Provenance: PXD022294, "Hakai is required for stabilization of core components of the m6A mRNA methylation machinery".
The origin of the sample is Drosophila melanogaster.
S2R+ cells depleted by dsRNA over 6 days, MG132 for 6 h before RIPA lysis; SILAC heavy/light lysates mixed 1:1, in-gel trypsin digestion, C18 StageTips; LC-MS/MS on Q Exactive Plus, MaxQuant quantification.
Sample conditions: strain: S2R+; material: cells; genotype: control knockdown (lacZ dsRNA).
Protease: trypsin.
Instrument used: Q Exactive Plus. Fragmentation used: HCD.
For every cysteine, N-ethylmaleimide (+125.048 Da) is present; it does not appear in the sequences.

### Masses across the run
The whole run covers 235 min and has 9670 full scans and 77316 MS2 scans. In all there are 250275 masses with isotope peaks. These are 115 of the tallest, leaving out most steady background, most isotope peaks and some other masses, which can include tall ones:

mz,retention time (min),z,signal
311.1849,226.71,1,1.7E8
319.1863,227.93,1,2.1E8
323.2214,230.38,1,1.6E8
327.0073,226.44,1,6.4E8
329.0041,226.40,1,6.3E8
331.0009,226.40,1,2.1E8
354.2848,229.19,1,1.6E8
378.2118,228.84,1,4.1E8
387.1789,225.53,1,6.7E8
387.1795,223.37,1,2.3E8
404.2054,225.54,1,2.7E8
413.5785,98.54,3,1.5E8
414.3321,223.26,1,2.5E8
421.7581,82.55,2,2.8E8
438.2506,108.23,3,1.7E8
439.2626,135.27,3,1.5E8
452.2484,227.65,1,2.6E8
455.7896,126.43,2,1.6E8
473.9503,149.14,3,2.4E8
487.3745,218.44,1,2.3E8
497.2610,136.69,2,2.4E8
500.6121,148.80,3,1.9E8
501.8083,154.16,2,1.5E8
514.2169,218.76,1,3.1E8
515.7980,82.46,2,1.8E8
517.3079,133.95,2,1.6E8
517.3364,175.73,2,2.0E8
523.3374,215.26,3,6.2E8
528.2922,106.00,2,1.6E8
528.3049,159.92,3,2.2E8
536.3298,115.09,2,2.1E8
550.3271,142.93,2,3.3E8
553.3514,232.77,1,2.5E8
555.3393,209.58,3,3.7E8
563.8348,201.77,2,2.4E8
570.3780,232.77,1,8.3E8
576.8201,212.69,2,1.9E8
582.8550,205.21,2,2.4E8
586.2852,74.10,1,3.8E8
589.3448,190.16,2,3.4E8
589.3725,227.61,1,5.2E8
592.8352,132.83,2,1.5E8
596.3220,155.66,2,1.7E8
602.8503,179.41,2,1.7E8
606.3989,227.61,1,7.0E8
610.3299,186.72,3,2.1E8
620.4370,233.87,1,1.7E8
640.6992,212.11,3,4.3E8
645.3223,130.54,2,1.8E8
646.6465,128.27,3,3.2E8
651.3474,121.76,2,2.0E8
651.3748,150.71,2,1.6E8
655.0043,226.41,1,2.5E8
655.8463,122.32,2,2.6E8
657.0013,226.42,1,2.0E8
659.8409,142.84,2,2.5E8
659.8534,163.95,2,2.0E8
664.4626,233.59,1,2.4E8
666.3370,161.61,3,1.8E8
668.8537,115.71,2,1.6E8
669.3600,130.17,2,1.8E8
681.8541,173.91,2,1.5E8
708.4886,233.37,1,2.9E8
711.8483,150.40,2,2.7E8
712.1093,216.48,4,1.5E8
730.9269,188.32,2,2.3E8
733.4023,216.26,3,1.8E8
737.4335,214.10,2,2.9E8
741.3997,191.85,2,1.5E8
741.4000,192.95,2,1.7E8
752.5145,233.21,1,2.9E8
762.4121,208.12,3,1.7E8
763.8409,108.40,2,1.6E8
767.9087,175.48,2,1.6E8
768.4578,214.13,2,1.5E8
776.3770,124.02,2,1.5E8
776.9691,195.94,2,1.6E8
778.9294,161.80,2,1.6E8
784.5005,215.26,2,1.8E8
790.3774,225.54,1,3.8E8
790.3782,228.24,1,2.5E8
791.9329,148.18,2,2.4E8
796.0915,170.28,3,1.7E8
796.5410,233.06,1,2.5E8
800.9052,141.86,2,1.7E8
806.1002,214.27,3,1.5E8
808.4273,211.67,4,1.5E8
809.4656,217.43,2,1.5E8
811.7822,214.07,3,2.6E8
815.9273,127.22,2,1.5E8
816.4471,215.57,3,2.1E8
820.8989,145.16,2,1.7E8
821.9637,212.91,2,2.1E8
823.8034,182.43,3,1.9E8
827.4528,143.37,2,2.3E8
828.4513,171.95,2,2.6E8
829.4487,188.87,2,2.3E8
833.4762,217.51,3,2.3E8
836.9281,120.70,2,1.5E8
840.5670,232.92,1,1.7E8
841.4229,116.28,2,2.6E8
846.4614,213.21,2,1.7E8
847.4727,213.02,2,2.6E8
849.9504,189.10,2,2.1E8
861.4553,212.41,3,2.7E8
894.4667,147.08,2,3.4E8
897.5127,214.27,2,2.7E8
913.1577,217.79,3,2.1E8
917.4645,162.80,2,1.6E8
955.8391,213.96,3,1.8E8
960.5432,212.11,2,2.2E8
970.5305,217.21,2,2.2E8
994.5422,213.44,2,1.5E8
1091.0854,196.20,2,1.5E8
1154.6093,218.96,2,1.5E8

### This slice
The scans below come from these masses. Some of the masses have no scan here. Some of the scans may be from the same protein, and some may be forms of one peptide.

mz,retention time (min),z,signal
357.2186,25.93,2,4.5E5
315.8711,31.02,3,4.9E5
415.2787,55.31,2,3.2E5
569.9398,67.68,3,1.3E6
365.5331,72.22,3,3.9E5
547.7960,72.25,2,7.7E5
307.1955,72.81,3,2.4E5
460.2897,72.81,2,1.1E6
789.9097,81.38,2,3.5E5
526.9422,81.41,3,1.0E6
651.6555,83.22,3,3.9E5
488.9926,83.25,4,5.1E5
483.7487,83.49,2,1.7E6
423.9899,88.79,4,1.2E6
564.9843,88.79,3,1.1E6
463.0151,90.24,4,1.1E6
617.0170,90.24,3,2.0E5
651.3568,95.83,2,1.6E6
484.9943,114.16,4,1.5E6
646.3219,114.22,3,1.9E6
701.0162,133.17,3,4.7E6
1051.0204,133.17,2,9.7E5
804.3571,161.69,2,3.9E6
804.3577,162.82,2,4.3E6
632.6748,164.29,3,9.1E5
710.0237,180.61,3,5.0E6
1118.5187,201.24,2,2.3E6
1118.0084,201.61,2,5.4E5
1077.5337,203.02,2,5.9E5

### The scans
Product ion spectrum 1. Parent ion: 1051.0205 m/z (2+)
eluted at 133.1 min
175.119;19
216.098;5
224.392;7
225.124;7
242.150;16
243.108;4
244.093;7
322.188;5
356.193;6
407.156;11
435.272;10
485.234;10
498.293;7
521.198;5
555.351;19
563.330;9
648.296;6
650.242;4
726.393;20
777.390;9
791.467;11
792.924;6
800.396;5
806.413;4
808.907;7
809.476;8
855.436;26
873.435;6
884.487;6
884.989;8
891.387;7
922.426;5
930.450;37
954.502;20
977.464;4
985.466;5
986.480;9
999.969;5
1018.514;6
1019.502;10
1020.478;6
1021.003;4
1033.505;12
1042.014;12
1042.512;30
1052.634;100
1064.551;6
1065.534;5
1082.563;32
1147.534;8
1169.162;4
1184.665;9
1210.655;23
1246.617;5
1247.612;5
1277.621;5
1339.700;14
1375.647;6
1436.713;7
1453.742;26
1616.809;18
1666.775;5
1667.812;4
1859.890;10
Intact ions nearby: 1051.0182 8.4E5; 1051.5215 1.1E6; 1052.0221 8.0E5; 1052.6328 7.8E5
Top hit: LQNEYNEKQVEYQLFR
How sure: 0.99
Other contenders: n/a
From: Structural maintenance of chromosomes protein (SMC1, Q9VCD8)
Assigned peaks:
ion	m/z
y1+	175.119
y2+	322.188
y3+	435.272
y4+	563.330
y5+	726.393
y6+	855.436
y7+	954.502
y8+	1082.563
y9+	1210.655
y10+	1339.700
y11+	1453.742
y12+	1616.809
y12++	808.907
y13++	873.435
y14+	1859.890
y14++	930.450
b2+	242.150
b3+	356.193
b4+	485.234
b5+	648.296
b7+	891.387
b9+	1147.534
b10+	1246.617
b11+	1375.647
b13+	1666.775
y8-H2O+	1064.551
y8-NH3+	1065.534
y11-NH3+	1436.713
y12-NH3++	800.396
y15-H2O++	985.466
b2-NH3+	225.124
precursor-H2O++	1042.014
precursor-NH3++	1042.512
internal NE-CO	216.098
internal QN	243.108
internal NE	244.093
internal NEY	407.156
internal NEYN	521.198
b10+ isotope	1247.612

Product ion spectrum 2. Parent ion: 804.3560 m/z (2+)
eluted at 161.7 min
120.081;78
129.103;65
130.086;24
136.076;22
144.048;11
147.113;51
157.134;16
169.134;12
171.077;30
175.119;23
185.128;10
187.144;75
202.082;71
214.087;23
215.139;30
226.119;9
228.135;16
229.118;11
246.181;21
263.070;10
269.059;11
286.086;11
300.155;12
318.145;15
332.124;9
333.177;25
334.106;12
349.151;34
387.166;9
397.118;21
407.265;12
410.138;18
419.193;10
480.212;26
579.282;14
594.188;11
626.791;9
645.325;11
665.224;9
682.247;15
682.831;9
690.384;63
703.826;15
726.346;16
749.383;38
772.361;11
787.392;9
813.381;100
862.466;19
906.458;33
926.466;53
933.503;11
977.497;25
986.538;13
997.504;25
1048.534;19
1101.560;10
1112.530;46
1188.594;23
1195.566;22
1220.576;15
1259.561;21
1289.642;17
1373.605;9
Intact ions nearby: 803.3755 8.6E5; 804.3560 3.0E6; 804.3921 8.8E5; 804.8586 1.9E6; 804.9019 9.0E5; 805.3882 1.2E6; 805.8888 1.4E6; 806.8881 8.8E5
Top hit: SNFM(+15.99)DAISFVM(+15.99)GEK
How sure: 0.99
Other contenders: n/a
From: Structural maintenance of chromosomes protein (SMC1, Q9VCD8)
Assigned peaks:
ion	m/z
y1+	147.113
y3+	333.177
y4+	480.212
y5+	579.282
y6+	726.346
y7+	813.381
y8+	926.466
y9+	997.504
y10+	1112.530
y11+	1259.561
y12++	703.826
b2+	202.082
b3+	349.151
b6+	682.247
y1-H2O+	129.103
y1-NH3+	130.086
y7-CH4SO+	749.383
y8-CH4SO+	862.466
y9-CH4SO+	933.503
y10-CH4SO+	1048.534
y11-CH4SO+	1195.566
b3-NH3+	332.124
b5-NH3+	594.188
b6-NH3+	665.224
precursor-CH4SO++	772.361
internal AI-CO	157.134
internal AI	185.128
internal M(+15.99)D	263.070
internal DAI	300.155
internal M(+15.99)DA	334.106
internal FM(+15.99)D	410.138
imm. F	120.081

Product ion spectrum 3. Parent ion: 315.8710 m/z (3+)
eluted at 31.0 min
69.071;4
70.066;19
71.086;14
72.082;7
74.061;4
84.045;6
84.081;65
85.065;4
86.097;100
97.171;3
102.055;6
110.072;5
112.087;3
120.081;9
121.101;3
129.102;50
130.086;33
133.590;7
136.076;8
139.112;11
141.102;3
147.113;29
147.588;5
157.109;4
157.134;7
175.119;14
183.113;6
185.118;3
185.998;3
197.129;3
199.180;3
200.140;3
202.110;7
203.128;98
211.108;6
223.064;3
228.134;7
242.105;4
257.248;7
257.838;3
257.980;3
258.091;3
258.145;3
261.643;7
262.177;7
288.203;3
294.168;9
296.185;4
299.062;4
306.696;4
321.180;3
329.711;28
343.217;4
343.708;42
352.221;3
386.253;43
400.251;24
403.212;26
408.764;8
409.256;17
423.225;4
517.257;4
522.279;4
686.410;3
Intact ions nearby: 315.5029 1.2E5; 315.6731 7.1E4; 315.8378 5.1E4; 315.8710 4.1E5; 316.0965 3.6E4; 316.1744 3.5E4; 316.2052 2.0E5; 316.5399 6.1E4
Top hit: RRPLYIK
How sure: 0.35
Other contenders: n/a
From: Structural maintenance of chromosomes protein (SMC1, Q9VCD8), if the peptide is right
Assigned peaks:
ion	m/z
y1+	147.113
y1++	74.061
b2++	157.109
b4++	262.177
b5+	686.410
b5++	343.708
b6++	400.251
y1-H2O+	129.102
y1-NH3+	130.086
b2-NH3+	296.185
imm. P	70.066
imm. K-NH3	84.081
imm. L/I	86.097
imm. R-NH3	112.087
imm. Y	136.076

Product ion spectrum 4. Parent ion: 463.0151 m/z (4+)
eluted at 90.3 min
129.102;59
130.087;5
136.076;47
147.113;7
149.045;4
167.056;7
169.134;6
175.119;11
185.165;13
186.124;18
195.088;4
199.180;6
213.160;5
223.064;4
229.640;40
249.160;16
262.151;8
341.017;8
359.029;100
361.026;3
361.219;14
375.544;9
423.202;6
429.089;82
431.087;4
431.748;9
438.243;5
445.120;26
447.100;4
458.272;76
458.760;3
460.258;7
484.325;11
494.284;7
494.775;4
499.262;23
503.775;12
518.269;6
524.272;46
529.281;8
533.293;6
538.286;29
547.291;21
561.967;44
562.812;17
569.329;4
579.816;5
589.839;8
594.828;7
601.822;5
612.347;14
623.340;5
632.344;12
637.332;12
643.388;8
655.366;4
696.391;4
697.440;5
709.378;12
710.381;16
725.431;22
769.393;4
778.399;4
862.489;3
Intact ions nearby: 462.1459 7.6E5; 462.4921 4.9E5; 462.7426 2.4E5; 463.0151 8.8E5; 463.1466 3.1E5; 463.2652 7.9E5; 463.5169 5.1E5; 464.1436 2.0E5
Top hit: RLNDLIHGSSIGKPVSR
How sure: 0.99
Other contenders: n/a
From: Structural maintenance of chromosomes protein (SMC1, Q9VCD8)
Assigned peaks:
ion	m/z
y1+	175.119
y2+	262.151
y3+	361.219
y4+	458.272
y4++	229.640
y6+	643.388
y10++	494.284
y11++	562.812
y11+++	375.544
b4+	499.262
b5+	612.347
b6+	725.431
b7+	862.489
b7++	431.748
b8++	460.258
b9++	503.775
b10++	547.291
b12++	632.344
b13++	696.391
b9-H2O++	494.775
b10-H2O++	538.286
b11-H2O++	594.828
b12-H2O++	623.340
a6+	697.440
precursor-NH3++++	458.760

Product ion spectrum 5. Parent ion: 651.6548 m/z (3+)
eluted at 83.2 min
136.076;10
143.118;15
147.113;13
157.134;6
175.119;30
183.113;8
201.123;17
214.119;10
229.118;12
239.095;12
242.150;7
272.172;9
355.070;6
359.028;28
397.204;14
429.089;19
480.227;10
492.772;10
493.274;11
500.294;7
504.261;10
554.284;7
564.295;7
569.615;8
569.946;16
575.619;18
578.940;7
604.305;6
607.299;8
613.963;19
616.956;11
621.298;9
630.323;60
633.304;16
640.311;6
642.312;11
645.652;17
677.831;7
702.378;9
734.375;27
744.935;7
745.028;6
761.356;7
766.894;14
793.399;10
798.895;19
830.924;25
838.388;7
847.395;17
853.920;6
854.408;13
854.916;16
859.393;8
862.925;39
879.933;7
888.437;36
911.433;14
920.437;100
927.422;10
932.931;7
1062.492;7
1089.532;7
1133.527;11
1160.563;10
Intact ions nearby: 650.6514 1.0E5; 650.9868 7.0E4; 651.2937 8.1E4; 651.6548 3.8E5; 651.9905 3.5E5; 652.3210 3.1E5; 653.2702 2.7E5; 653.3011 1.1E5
Top hit: IDQEIREFETQM(+15.99)NKR
How sure: 0.99
Other contenders: n/a
From: Structural maintenance of chromosomes protein (SMC1, Q9VCD8)
Assigned peaks:
ion	m/z
y1+	175.119
y4+	564.295
y6+	793.399
y6++	397.204
y10++	677.831
y11++	734.375
y12++	798.895
y13++	862.925
y13+++	575.619
y14++	920.437
y14+++	613.963
b2+	229.118
b9+	1160.563
y4-CH4SO+	500.294
y11-CH4SO++	702.378
y12-CH4SO++	766.894
y13-CH4SO++	830.924
y13-H2O++	853.920
y13-NH3++	854.408
y14-CH4SO++	888.437
y14-H2O++	911.433
a2+	201.123
precursor-CH4SO+++	630.323
precursor-H2O+++	645.652
y13-NH3++ isotope	854.916

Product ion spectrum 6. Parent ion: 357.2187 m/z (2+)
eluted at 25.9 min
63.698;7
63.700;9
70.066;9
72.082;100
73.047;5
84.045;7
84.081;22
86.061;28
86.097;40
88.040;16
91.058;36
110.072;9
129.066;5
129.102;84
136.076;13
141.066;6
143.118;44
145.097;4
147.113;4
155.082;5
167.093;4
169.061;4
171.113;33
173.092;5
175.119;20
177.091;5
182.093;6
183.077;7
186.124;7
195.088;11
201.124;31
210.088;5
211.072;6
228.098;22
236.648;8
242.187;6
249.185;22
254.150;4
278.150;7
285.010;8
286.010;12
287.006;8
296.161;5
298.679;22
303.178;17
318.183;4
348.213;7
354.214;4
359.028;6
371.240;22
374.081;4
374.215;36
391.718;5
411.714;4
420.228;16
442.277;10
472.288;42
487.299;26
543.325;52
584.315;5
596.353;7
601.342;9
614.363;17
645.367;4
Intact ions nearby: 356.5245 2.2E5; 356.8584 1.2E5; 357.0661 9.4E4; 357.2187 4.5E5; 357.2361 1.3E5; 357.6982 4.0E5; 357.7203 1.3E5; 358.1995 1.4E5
Top hit: VATAPVR
How sure: 0.99
Other contenders: n/a
From: Structural maintenance of chromosomes protein (SMC1, Q9VCD8)
Assigned peaks:
ion	m/z
y1+	175.119
y3+	371.240
y4+	442.277
y5+	543.325
y6+	614.363
b2+	171.113
y3-NH3+	354.214
y6-H2O+	596.353
y6-H2O++	298.679
b3-H2O+	254.150
a2+	143.118
precursor-H2O++	348.213
imm. P	70.066
imm. V	72.082

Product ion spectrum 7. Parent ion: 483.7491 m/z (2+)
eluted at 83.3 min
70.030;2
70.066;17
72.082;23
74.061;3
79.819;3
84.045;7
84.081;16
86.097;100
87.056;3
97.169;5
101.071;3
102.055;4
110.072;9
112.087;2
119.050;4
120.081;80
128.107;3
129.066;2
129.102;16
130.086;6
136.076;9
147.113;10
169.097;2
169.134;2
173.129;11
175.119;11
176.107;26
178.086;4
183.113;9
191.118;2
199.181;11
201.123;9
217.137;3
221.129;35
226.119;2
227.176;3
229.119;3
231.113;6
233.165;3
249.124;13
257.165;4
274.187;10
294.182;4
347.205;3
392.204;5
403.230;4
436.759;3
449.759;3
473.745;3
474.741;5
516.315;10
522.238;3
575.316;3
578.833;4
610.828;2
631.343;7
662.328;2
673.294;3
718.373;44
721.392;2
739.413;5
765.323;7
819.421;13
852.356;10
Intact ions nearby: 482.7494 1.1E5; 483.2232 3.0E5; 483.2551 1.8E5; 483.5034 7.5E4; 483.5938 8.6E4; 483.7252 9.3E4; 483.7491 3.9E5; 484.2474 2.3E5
Top hit: FTSDLEVR
How sure: 0.99
Other contenders: n/a
From: Structural maintenance of chromosomes protein (SMC1, Q9VCD8)
Assigned peaks:
ion	m/z
y1+	175.119
y2+	274.187
y3+	403.230
y4+	516.315
y5+	631.343
y6+	718.373
y7+	819.421
b2+	249.124
b2-H2O+	231.113
a2+	221.129
precursor-H2O++	474.741
internal DL-CO	201.123
internal DL	229.119
imm. V	72.082
imm. T	74.061
imm. E-H2O	84.045
imm. L/I	86.097
imm. E	102.055
imm. R-NH3	112.087
imm. F	120.081

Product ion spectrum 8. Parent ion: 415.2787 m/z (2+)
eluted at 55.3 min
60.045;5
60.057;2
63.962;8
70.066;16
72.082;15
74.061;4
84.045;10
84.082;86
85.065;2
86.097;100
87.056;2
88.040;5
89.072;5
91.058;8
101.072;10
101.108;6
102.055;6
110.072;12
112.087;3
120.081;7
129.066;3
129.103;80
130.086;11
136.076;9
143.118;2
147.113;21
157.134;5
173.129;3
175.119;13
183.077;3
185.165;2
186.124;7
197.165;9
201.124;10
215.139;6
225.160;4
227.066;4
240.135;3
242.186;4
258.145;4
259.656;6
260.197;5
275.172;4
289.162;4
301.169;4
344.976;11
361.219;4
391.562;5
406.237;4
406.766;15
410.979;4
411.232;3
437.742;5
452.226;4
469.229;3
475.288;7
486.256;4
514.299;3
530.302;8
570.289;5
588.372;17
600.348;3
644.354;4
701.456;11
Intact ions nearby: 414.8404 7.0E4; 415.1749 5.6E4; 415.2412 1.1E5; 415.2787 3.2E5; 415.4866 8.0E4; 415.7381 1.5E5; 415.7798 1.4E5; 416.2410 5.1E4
Top hit: KILSIQK
How sure: 0.35
Other contenders: KLISLQK 0.35; KIITNLK 0.25
From: Structural maintenance of chromosomes protein (SMC1, Q9VCD8), if the peptide is right
Assigned peaks under the best match:
ion	m/z
y1+	147.113
y2+	275.172
y4+	475.288
y5+	588.372
y6+	701.456
b2+	242.186
y1-H2O+	129.103
y1-NH3+	130.086
y2-NH3+	258.145
b2-NH3+	225.160
a1+	101.108
precursor-NH3++	406.766
imm. S	60.045
imm. Q-NH3	84.045
imm. K-NH3	84.082
imm. L/I	86.097
imm. Q	101.072

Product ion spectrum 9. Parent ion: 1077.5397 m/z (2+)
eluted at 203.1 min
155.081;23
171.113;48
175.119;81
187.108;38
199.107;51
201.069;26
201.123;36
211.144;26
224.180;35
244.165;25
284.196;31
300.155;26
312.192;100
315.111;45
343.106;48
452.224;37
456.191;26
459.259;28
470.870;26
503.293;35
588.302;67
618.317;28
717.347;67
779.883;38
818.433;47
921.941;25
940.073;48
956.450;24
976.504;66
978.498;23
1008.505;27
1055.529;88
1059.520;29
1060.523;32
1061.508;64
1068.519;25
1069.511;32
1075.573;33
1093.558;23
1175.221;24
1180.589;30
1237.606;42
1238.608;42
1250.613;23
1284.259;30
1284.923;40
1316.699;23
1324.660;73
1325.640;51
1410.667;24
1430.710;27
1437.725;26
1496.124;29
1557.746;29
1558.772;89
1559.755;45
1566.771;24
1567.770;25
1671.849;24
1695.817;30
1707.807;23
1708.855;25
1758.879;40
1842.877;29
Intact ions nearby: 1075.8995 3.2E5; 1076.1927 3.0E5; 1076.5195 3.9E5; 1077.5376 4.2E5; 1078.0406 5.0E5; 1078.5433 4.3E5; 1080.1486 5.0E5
Top hit: (+26.02)-TALFEEISGSGLLKDDYNR
How sure: 0.85
Other contenders: n/a
From: Structural maintenance of chromosomes protein (SMC1, Q9VCD8)
Assigned peaks:
ion	m/z
y1+	175.119
y3+	452.224
y9+	1093.558
y10+	1180.589
y11+	1237.606
y12+	1324.660
y13+	1437.725
y14+	1566.771
y15+	1695.817
y16+	1842.877
y16++	921.941
y17++	978.498
b2+	199.107
b3+	312.192
b4+	459.259
b5+	588.302
b6+	717.347
b10+	1061.508
a2+	171.113
a3+	284.196
precursor-H2O++	1068.519
y11+ isotope	1238.608
y14+ isotope	1567.770

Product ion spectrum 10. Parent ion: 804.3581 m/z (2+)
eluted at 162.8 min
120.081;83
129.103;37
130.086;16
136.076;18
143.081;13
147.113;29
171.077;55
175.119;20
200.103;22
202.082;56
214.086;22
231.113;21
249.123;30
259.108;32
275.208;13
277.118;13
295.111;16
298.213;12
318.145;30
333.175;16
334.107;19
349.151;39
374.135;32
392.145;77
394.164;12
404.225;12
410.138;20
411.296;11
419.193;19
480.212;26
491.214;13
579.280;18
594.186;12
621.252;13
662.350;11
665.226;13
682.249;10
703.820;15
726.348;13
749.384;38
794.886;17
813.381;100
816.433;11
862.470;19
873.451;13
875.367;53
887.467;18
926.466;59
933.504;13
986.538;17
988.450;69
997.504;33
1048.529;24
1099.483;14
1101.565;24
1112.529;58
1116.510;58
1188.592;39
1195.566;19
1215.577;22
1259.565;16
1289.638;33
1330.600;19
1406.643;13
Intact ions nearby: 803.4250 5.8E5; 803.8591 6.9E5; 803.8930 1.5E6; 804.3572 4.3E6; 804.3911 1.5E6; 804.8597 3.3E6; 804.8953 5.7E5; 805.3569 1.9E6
Same precursor as scan 2. Recurring here: that scan's y5+, y6+, y7+, y8+, y9+, y10+, y11+ and y12++.
Top hit: SNFM(+15.99)DAISFVM(+15.99)GEK
How sure: 0.99
Other contenders: n/a
From: Structural maintenance of chromosomes protein (SMC1, Q9VCD8)
Assigned peaks:
ion	m/z
y1+	147.113
y3+	333.175
y4+	480.212
y5+	579.280
y6+	726.348
y7+	813.381
y8+	926.466
y9+	997.504
y10+	1112.529
y11+	1259.565
y12+	1406.643
y12++	703.820
b2+	202.082
b3+	349.151
b6+	682.249
y1-H2O+	129.103
y1-NH3+	130.086
y6-CH4SO+	662.350
y7-CH4SO+	749.384
y8-CH4SO+	862.470
y9-CH4SO+	933.504
y10-CH4SO+	1048.529
y11-CH4SO+	1195.566
b5-NH3+	594.186
b6-NH3+	665.226
internal M(+15.99)DA	334.107
internal FM(+15.99)D	410.138
imm. F	120.081

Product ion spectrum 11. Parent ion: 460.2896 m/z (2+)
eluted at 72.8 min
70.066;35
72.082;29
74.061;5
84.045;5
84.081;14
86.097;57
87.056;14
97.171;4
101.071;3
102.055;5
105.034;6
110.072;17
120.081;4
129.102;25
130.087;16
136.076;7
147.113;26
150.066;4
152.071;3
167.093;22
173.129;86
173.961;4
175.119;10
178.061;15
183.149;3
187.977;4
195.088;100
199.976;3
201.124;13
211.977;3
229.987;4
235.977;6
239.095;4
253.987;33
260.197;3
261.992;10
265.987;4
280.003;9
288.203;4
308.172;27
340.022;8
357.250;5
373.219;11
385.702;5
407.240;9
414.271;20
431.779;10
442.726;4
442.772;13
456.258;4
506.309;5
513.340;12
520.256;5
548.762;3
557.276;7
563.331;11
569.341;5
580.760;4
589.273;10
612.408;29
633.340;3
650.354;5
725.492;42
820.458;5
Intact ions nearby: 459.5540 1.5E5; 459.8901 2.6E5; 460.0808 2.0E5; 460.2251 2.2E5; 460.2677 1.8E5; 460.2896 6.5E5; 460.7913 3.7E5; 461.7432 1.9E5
Top hit: GHIVVGPLK
How sure: 0.99
Other contenders: n/a
From: Structural maintenance of chromosomes protein (SMC1, Q9VCD8)
Assigned peaks:
ion	m/z
y1+	147.113
y2+	260.197
y3+	357.250
y4+	414.271
y5+	513.340
y6+	612.408
y7+	725.492
y8++	431.779
b2+	195.088
b3+	308.172
b4+	407.240
b5+	506.309
b6+	563.331
y1-H2O+	129.102
y1-NH3+	130.087
a2+	167.093
imm. P	70.066
imm. V	72.082
imm. K-NH3	84.081
imm. L/I	86.097
imm. H	110.072

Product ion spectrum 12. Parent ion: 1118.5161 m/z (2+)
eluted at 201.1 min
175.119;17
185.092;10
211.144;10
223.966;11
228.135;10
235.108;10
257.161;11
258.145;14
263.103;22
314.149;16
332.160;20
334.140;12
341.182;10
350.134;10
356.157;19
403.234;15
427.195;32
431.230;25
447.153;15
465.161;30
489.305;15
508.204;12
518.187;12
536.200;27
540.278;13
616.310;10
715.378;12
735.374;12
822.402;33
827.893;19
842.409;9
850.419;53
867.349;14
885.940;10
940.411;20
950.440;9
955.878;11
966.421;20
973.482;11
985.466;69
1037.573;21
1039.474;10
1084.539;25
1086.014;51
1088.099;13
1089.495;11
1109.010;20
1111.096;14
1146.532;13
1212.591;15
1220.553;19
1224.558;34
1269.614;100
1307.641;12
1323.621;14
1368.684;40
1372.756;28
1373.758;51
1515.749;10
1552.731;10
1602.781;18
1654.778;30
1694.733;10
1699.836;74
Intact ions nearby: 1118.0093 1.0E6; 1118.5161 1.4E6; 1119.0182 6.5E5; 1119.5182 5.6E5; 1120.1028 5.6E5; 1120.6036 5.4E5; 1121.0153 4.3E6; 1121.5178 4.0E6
Top hit: KPDDETAFLEYIEM(+15.99)ENFK isolated at M+1
How sure: 0.25
Other contenders: FFSAEQAMPPSCDRNRVR 0.05
More than one sequence is compatible with the scan.
From: Structural maintenance of chromosomes protein (SMC1, Q9VCD8), if the peptide is right
Assigned peaks under the best match:
ion	m/z
y8+	1089.495
b3+	341.182
b10+	1146.532
precursor-CH4SO++	1086.014
precursor-H2O++	1109.010

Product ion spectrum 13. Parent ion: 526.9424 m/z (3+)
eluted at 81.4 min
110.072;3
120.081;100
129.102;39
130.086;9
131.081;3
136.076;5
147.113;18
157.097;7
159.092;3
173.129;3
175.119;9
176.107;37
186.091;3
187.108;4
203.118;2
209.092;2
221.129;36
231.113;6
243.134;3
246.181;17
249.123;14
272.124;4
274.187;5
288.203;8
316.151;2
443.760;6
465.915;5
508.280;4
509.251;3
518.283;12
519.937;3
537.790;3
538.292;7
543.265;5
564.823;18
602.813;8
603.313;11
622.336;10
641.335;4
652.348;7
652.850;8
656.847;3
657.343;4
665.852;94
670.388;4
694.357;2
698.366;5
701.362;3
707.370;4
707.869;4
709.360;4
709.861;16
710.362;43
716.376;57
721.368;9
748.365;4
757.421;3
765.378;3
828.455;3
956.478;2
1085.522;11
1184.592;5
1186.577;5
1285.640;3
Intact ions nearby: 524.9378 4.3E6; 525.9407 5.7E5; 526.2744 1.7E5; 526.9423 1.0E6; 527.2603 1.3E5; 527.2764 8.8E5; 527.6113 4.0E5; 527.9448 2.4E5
Top hit: FTSDLEVRQQEVK
How sure: 0.99
Other contenders: n/a
From: Structural maintenance of chromosomes protein (SMC1, Q9VCD8)
Assigned peaks:
ion	m/z
y1+	147.113
y2+	246.181
y7++	443.760
y8++	508.280
y9++	564.823
y10++	622.336
y11++	665.852
y12++	716.376
b2+	249.123
y1-H2O+	129.102
y1-NH3+	130.086
y11-H2O++	656.847
y11-NH3++	657.343
y12-H2O++	707.370
y12-NH3++	707.869
b2-H2O+	231.113
b10-H2O+	1186.577
a2+	221.129
internal LE	243.134
internal SDL	316.151
imm. F	120.081

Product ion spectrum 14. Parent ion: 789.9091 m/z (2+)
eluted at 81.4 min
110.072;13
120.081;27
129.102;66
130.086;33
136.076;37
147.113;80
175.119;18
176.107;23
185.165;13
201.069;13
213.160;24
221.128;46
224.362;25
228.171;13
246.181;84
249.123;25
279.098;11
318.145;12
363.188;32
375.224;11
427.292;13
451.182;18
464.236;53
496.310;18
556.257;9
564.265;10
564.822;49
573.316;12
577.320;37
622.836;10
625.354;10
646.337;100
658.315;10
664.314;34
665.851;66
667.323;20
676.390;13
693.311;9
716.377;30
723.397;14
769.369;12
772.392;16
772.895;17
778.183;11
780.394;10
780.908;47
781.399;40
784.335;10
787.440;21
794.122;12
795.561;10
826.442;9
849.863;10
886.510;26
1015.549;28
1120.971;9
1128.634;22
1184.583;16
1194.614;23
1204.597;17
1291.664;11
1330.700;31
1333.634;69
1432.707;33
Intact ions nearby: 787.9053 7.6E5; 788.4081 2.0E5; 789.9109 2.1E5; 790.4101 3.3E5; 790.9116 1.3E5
The same neutral mass as scan 13, in a different charge state and at about the same time. Shared peaks include scan 13's b2+, y1+, y2+, y9++, y11++ and y12++.
Top hit: FTSDLEVRQQEVK
How sure: 0.99
Other contenders: n/a
From: Structural maintenance of chromosomes protein (SMC1, Q9VCD8)
Assigned peaks:
ion	m/z
y1+	147.113
y2+	246.181
y3+	375.224
y6+	787.440
y7+	886.510
y8+	1015.549
y9+	1128.634
y9++	564.822
y11+	1330.700
y11++	665.851
y12++	716.377
b2+	249.123
b4+	451.182
b5+	564.265
b6+	693.311
b10+	1204.597
b11+	1333.634
b11++	667.323
b12+	1432.707
y1-H2O+	129.102
y1-NH3+	130.086
y2-H2O+	228.171
b3-H2O+	318.145
b11-H2O++	658.315
a2+	221.128
precursor-H2O++	780.908
precursor-NH3++	781.399
imm. F	120.081

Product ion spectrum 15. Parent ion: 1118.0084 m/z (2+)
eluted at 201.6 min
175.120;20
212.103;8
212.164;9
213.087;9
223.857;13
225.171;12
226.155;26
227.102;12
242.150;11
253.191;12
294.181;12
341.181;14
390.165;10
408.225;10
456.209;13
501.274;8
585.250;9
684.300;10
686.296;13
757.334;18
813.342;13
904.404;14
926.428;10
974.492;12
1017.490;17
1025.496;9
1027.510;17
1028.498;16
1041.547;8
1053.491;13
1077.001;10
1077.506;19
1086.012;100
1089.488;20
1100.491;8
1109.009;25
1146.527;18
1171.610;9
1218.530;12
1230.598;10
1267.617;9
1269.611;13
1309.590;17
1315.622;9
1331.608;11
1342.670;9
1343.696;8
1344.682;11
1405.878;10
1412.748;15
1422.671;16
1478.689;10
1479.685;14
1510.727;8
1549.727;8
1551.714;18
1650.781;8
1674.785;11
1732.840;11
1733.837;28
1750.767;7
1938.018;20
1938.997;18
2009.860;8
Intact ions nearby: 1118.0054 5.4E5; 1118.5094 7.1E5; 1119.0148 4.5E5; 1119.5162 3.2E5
Top hit: KPDDETAFLEYIEM(+15.99)ENFK
How sure: 0.99
Other contenders: n/a
From: Structural maintenance of chromosomes protein (SMC1, Q9VCD8)
Assigned peaks:
ion	m/z
y2+	294.181
y3+	408.225
y5+	684.300
y6+	813.342
y7+	926.428
y8+	1089.488
y9+	1218.530
y10+	1331.608
y11+	1478.689
y12+	1549.727
y13+	1650.781
y16+	2009.860
b2+	226.155
b3+	341.181
b4+	456.209
b5+	585.250
b6+	686.296
b7+	757.334
b8+	904.404
b9+	1017.490
b10+	1146.527
b11+	1309.590
b12+	1422.671
b13+	1551.714
y8-CH4SO+	1025.496
y10-CH4SO+	1267.617
precursor-CH4SO++	1086.012
precursor-H2O++	1109.009
internal IEM(+15.99)	390.165
y11+ isotope	1479.685

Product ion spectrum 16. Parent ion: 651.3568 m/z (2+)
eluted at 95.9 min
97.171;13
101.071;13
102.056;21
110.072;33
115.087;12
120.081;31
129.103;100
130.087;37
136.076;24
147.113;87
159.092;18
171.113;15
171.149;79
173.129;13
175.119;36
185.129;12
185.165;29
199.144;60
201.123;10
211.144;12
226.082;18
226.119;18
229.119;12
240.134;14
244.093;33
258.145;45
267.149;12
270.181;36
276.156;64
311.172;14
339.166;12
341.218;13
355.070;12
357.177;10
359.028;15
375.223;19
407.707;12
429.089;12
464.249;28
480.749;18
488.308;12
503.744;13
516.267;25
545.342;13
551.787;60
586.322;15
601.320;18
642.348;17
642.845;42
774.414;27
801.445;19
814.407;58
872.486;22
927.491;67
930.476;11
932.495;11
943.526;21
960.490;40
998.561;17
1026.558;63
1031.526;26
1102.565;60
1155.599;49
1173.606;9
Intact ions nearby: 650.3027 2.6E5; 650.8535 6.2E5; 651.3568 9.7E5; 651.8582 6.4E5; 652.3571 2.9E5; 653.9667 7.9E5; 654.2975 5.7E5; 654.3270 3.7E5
Top hit: VVAAWNDLKER isolated at M+1
How sure: 0.90
Other contenders: n/a
From: Karst, isoform E (kst, A8JNJ6)
Assigned peaks:
ion	m/z
y1+	175.119
y4+	545.342
y6+	774.414
y7+	960.490
y7++	480.749
y8+	1031.526
y8++	516.267
y9+	1102.565
y9++	551.787
y10++	601.320
b2+	199.144
b3+	270.181
b4+	341.218
a2+	171.149
imm. E	102.056
imm. W	159.092

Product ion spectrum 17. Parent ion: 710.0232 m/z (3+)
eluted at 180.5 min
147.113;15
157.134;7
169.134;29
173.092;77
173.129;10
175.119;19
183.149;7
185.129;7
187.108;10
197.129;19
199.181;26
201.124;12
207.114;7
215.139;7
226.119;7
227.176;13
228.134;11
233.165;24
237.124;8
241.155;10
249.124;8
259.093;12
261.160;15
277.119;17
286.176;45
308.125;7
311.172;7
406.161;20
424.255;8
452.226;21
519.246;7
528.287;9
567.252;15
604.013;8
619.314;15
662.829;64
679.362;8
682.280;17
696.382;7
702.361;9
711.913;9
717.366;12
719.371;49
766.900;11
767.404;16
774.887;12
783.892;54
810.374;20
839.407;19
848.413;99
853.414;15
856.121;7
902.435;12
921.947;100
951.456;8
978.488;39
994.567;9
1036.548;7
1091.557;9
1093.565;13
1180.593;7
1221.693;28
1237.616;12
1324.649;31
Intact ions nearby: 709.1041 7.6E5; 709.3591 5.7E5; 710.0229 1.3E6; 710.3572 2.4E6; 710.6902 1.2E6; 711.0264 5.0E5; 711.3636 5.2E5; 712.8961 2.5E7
Relative to scan 9, the neutral mass is about 26.02 Da lighter. Recurring here: scan 9's y1+, y3+, y9+, y10+, y11+, y12+, y16++ and y17++. Moved by the same mass: scan 9's b2+ to 173.092, b3+ to 286.176.
Top hit: TALFEEISGSGLLKDDYNR
How sure: 0.99
Other contenders: n/a
From: Structural maintenance of chromosomes protein (SMC1, Q9VCD8)
Assigned peaks:
ion	m/z
y1+	175.119
y3+	452.226
y4+	567.252
y5+	682.280
y6+	810.374
y8+	1036.548
y9+	1093.565
y10+	1180.593
y11+	1237.616
y11++	619.314
y12+	1324.649
y12++	662.829
y13++	719.371
y14++	783.892
y15++	848.413
y16++	921.947
y17++	978.488
b2+	173.092
b3+	286.176
y14-H2O++	774.887
y15-H2O++	839.407
internal AL-CO	157.134
internal IS-CO	173.129
internal AL	185.129
internal LL-CO	199.181
internal IS	201.124
internal LL	227.176
internal LF-CO	233.165
internal FE-CO	249.124
internal EE	259.093
internal LF	261.160
internal FE	277.119
internal FEE	406.161
internal LFEE	519.246

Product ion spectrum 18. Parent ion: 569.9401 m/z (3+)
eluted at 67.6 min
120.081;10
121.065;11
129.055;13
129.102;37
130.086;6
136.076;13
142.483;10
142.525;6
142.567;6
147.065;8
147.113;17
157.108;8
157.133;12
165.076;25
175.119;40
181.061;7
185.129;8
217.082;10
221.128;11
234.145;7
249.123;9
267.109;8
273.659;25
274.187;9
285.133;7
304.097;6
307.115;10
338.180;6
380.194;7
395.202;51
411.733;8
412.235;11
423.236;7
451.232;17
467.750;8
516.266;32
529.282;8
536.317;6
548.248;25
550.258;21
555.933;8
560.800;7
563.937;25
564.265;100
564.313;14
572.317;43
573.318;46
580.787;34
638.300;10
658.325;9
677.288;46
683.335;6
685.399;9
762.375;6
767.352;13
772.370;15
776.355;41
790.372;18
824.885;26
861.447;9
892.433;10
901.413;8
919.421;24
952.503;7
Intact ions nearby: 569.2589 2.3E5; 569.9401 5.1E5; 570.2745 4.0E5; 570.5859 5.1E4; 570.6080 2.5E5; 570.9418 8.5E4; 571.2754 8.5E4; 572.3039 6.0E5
Top hit: RFEDEIENESQRR
How sure: 0.99
Other contenders: n/a
From: Structural maintenance of chromosomes protein (SMC1, Q9VCD8)
Assigned peaks:
ion	m/z
y1+	175.119
y4++	273.659
y5++	338.180
y6++	395.202
y8++	516.266
y9++	580.787
y10++	638.300
y12++	776.355
b4+	548.248
b5+	677.288
b6+	790.372
b7+	919.421
b12++	767.352
y1-H2O+	157.108
y4-NH3+	529.282
y5-NH3+	658.325
b6-H2O+	772.370
b7-H2O+	901.413
a6+	762.375
precursor-H2O+++	563.937
precursor-NH3+++	564.265
internal ES	217.082
imm. F	120.081

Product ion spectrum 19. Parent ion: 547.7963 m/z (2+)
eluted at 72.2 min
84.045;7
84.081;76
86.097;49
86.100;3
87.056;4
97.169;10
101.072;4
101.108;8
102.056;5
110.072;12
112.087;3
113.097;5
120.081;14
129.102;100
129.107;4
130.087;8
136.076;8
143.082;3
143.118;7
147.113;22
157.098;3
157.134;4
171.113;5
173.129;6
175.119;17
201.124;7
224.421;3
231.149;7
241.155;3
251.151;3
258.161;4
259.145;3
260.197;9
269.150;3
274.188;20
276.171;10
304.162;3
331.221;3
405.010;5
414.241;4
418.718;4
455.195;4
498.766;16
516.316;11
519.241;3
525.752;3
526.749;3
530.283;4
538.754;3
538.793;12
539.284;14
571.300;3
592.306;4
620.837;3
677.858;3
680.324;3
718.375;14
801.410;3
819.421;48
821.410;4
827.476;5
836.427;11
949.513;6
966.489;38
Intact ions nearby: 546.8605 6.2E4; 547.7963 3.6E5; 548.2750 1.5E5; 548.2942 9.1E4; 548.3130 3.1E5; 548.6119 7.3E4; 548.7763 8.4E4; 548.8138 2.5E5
Against scan 7, this peptide measures about 128.09 Da heavier. Recurring here: scan 7's y1+, y2+, y4+, y6+ and y7+.
Top hit: KFTSDLEVR
How sure: 0.99
Other contenders: n/a
From: Structural maintenance of chromosomes protein (SMC1, Q9VCD8)
Assigned peaks:
ion	m/z
y1+	175.119
y2+	274.188
y4+	516.316
y6+	718.375
y7+	819.421
y8+	966.489
b2+	276.171
b7+	821.410
y7-H2O+	801.410
b2-H2O+	258.161
b2-NH3+	259.145
a1+	101.108
precursor-H2O++	538.793
precursor-NH3++	539.284
imm. E-H2O	84.045
imm. K-NH3	84.081
imm. L/I	86.097
imm. E	102.056
imm. R-NH3	112.087
imm. F	120.081

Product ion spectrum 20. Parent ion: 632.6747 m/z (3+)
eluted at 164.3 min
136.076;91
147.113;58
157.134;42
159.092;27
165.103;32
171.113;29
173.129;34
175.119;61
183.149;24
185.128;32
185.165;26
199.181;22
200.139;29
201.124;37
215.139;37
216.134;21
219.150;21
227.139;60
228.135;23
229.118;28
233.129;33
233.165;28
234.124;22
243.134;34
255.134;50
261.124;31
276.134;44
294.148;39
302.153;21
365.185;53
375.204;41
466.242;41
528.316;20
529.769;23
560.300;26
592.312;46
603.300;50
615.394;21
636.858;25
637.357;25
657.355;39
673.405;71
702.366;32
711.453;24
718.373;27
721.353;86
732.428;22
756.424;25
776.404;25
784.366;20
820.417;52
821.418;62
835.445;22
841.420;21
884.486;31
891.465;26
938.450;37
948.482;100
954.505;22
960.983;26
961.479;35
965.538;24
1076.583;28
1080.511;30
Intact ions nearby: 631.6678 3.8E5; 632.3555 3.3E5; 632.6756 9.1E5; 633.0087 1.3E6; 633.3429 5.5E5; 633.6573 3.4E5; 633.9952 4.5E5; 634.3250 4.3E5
Top hit: AKNFLVFQGAVENIAM(+15.99)K
How sure: 0.99
Other contenders: n/a
From: Structural maintenance of chromosomes protein (SMC1, Q9VCD8)
Assigned peaks:
ion	m/z
y1+	147.113
y2+	294.148
y3+	365.185
y5+	592.312
y6+	721.353
y7+	820.417
y8+	891.465
y9+	948.482
b2+	200.139
b6+	673.405
b10+	1076.583
y5-CH4SO+	528.316
y6-CH4SO+	657.355
y7-CH4SO+	756.424
y9-CH4SO+	884.486
y10-H2O++	529.769
y11-H2O++	603.300
internal GAV	228.135
internal NFL	375.204

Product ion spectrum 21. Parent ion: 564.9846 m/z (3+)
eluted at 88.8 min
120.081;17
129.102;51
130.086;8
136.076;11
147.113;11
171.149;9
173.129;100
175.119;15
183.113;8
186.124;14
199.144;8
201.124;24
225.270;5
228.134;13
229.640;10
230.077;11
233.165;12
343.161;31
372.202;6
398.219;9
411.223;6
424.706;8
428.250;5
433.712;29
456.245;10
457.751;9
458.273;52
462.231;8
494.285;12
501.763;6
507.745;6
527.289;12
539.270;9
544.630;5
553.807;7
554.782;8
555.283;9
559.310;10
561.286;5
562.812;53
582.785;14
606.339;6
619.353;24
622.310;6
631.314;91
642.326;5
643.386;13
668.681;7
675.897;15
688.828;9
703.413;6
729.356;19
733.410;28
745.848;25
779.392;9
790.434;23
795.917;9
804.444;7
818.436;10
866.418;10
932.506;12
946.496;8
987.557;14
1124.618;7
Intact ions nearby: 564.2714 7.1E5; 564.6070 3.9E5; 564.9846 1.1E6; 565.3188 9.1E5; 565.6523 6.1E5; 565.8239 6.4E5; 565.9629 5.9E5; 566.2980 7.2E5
Compared with scan 4, the neutral mass is about 156.10 Da lighter. Recurring here: scan 4's y1+, y4+, y4++, y6+, y10++ and y11++. Shifted by that mass: that scan's b4+ to 343.161 (b3+ here), b5+ to 456.245 (b4+ here).
Top hit: LNDLIHGSSIGKPVSR
How sure: 0.99
Other contenders: n/a
From: Structural maintenance of chromosomes protein (SMC1, Q9VCD8)
Assigned peaks:
ion	m/z
y1+	175.119
y4+	458.273
y4++	229.640
y6+	643.386
y10+	987.557
y10++	494.285
y11+	1124.618
y11++	562.812
y12++	619.353
y13++	675.897
y14++	733.410
y15++	790.434
y15+++	527.289
b2+	228.134
b3+	343.161
b4+	456.245
y11-H2O++	553.807
a4+	428.250
precursor-NH3+++	559.310
Probable second peptide in the scan: SINDPSMQDLKESAR, 3+, precursor 564.27. Ions: b2+ 201.124, y4+ 462.231, y6+ 703.413, y7+ 818.436, y8+ 946.496

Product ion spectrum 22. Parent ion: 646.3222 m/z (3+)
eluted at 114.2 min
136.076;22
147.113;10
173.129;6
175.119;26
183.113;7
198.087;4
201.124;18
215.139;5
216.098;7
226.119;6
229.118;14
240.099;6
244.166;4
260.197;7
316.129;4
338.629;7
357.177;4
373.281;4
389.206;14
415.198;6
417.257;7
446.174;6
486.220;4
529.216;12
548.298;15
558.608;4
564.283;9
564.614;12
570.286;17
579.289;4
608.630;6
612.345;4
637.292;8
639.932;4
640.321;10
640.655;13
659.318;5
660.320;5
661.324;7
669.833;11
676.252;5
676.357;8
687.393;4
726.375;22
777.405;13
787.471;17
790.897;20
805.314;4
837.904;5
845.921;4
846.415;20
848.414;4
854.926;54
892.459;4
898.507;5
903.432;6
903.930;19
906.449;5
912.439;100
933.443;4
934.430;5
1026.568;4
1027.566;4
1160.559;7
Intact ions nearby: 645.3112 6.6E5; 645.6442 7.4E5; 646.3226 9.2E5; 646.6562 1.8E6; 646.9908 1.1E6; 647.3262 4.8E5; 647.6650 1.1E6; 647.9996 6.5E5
Compared with scan 5, the neutral mass is about 16.00 Da lighter. The peaks in common include that scan's b2+, b9+ and y1+. Shifted by that mass, divided by the ion's charge: scan 5's y4+ to 548.298, y6+ to 777.405, y6++ to 389.206, y10++ to 669.833, y11++ to 726.375.
Top hit: IDQEIREFETQMNKR
How sure: 0.99
Other contenders: n/a
From: Structural maintenance of chromosomes protein (SMC1, Q9VCD8)
Assigned peaks:
ion	m/z
y1+	175.119
y3+	417.257
y4+	548.298
y5+	676.357
y6+	777.405
y6++	389.206
y7+	906.449
y10++	669.833
y11++	726.375
y12++	790.897
y13++	854.926
y13+++	570.286
y14++	912.439
y14+++	608.630
b2+	229.118
b3+	357.177
b4+	486.220
b9+	1160.559
y10-NH3++	661.324
y13-H2O++	845.921
y13-NH3++	846.415
y14-H2O++	903.432
y14-NH3++	903.930
a2+	201.124
precursor-H2O+++	640.321
precursor-H2O+++ isotope	640.655

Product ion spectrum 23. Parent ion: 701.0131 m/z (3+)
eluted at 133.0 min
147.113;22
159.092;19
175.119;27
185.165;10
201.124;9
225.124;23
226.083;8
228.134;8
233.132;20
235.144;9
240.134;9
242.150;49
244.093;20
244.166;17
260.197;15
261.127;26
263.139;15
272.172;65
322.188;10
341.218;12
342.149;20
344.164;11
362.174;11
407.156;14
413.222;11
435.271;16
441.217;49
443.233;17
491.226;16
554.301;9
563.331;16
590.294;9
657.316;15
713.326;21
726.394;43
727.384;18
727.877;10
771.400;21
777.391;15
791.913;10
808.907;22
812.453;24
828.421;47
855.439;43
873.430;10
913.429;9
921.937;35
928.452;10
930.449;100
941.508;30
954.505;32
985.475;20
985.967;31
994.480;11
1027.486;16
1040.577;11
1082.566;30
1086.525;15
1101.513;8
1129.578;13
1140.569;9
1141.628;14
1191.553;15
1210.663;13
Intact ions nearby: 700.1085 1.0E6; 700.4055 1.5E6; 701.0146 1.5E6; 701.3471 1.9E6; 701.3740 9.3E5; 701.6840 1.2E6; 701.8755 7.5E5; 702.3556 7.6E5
The same neutral mass as scan 1, in a different charge state and at about the same time. Shared peaks include scan 1's y5+, y6+, y7+, y8+, y9+, y12++, y13++ and y14++.
Top hit: LQNEYNEKQVEYQLFR
How sure: 0.99
Other contenders: n/a
From: Structural maintenance of chromosomes protein (SMC1, Q9VCD8)
Assigned peaks:
ion	m/z
y1+	175.119
y2+	322.188
y3+	435.271
y4+	563.331
y5+	726.394
y6+	855.439
y7+	954.505
y8+	1082.566
y9+	1210.663
y12++	808.907
y13++	873.430
y14++	930.449
y15++	994.480
b2+	242.150
y14-NH3++	921.937
y15-H2O++	985.475
y15-NH3++	985.967
b2-NH3+	225.124
internal NE-H2O	226.083
internal QV	228.134
internal NE	244.093
internal NEY	407.156
Probable second peptide in the scan: M(+15.99)LTVLGPISSDPR, 2+, precursor 701.37. Ions: b2+ 261.127, y2+ 272.172, b3+ 362.174, y7+ 771.400, y8+ 828.421, y9+ 941.508, y10+ 1040.577, y11+ 1141.628

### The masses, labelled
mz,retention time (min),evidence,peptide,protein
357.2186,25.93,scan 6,VATAPVR,SMC1
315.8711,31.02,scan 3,RRPLYIK (only a guess),"SMC1, if the peptide is right"
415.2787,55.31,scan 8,KILSIQK (only a guess),"SMC1, if the peptide is right"
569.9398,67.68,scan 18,RFEDEIENESQRR,SMC1
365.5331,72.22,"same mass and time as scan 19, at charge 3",KFTSDLEVR,SMC1
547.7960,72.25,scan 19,KFTSDLEVR,SMC1
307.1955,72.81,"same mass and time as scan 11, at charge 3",GHIVVGPLK,SMC1
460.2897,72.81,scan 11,GHIVVGPLK,SMC1
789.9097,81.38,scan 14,FTSDLEVRQQEVK,SMC1
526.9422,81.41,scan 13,FTSDLEVRQQEVK,SMC1
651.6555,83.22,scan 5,IDQEIREFETQM(+15.99)NKR,SMC1
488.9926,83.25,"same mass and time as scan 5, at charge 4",IDQEIREFETQM(+15.99)NKR,SMC1
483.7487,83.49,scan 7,FTSDLEVR,SMC1
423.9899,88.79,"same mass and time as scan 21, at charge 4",LNDLIHGSSIGKPVSR,SMC1
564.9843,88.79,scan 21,LNDLIHGSSIGKPVSR,SMC1
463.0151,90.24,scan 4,RLNDLIHGSSIGKPVSR,SMC1
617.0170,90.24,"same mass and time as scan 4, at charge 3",RLNDLIHGSSIGKPVSR,SMC1
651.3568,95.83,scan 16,VVAAWNDLKER isolated at M+1,kst
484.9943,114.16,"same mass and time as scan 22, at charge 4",IDQEIREFETQMNKR,SMC1
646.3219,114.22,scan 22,IDQEIREFETQMNKR,SMC1
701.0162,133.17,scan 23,LQNEYNEKQVEYQLFR,SMC1
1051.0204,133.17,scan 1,LQNEYNEKQVEYQLFR,SMC1
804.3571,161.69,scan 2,SNFM(+15.99)DAISFVM(+15.99)GEK,SMC1
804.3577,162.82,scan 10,SNFM(+15.99)DAISFVM(+15.99)GEK,SMC1
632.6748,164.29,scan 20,AKNFLVFQGAVENIAM(+15.99)K,SMC1
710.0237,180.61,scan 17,TALFEEISGSGLLKDDYNR,SMC1
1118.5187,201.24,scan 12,KPDDETAFLEYIEM(+15.99)ENFK isolated at M+1 (only a guess),"SMC1, if the peptide is right"
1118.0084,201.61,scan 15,KPDDETAFLEYIEM(+15.99)ENFK,SMC1
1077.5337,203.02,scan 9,(+26.02)-TALFEEISGSGLLKDDYNR,SMC1

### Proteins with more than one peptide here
- Scans 1, 2, 4, 5, 6, 7, 9, 10, 11, 13, 14, 15, 17, 18, 19, 20, 21, 22 and 23: 14 peptides of Structural maintenance of chromosomes protein (SMC1, Q9VCD8). These scans cover residues 12-36, 40-48, 62-75, 83-99, 153-169, 175-193, 235-250, 260-273, 303-317 and 372-384 of its 1238 residues. Scans 3, 8 and 12 may belong here too.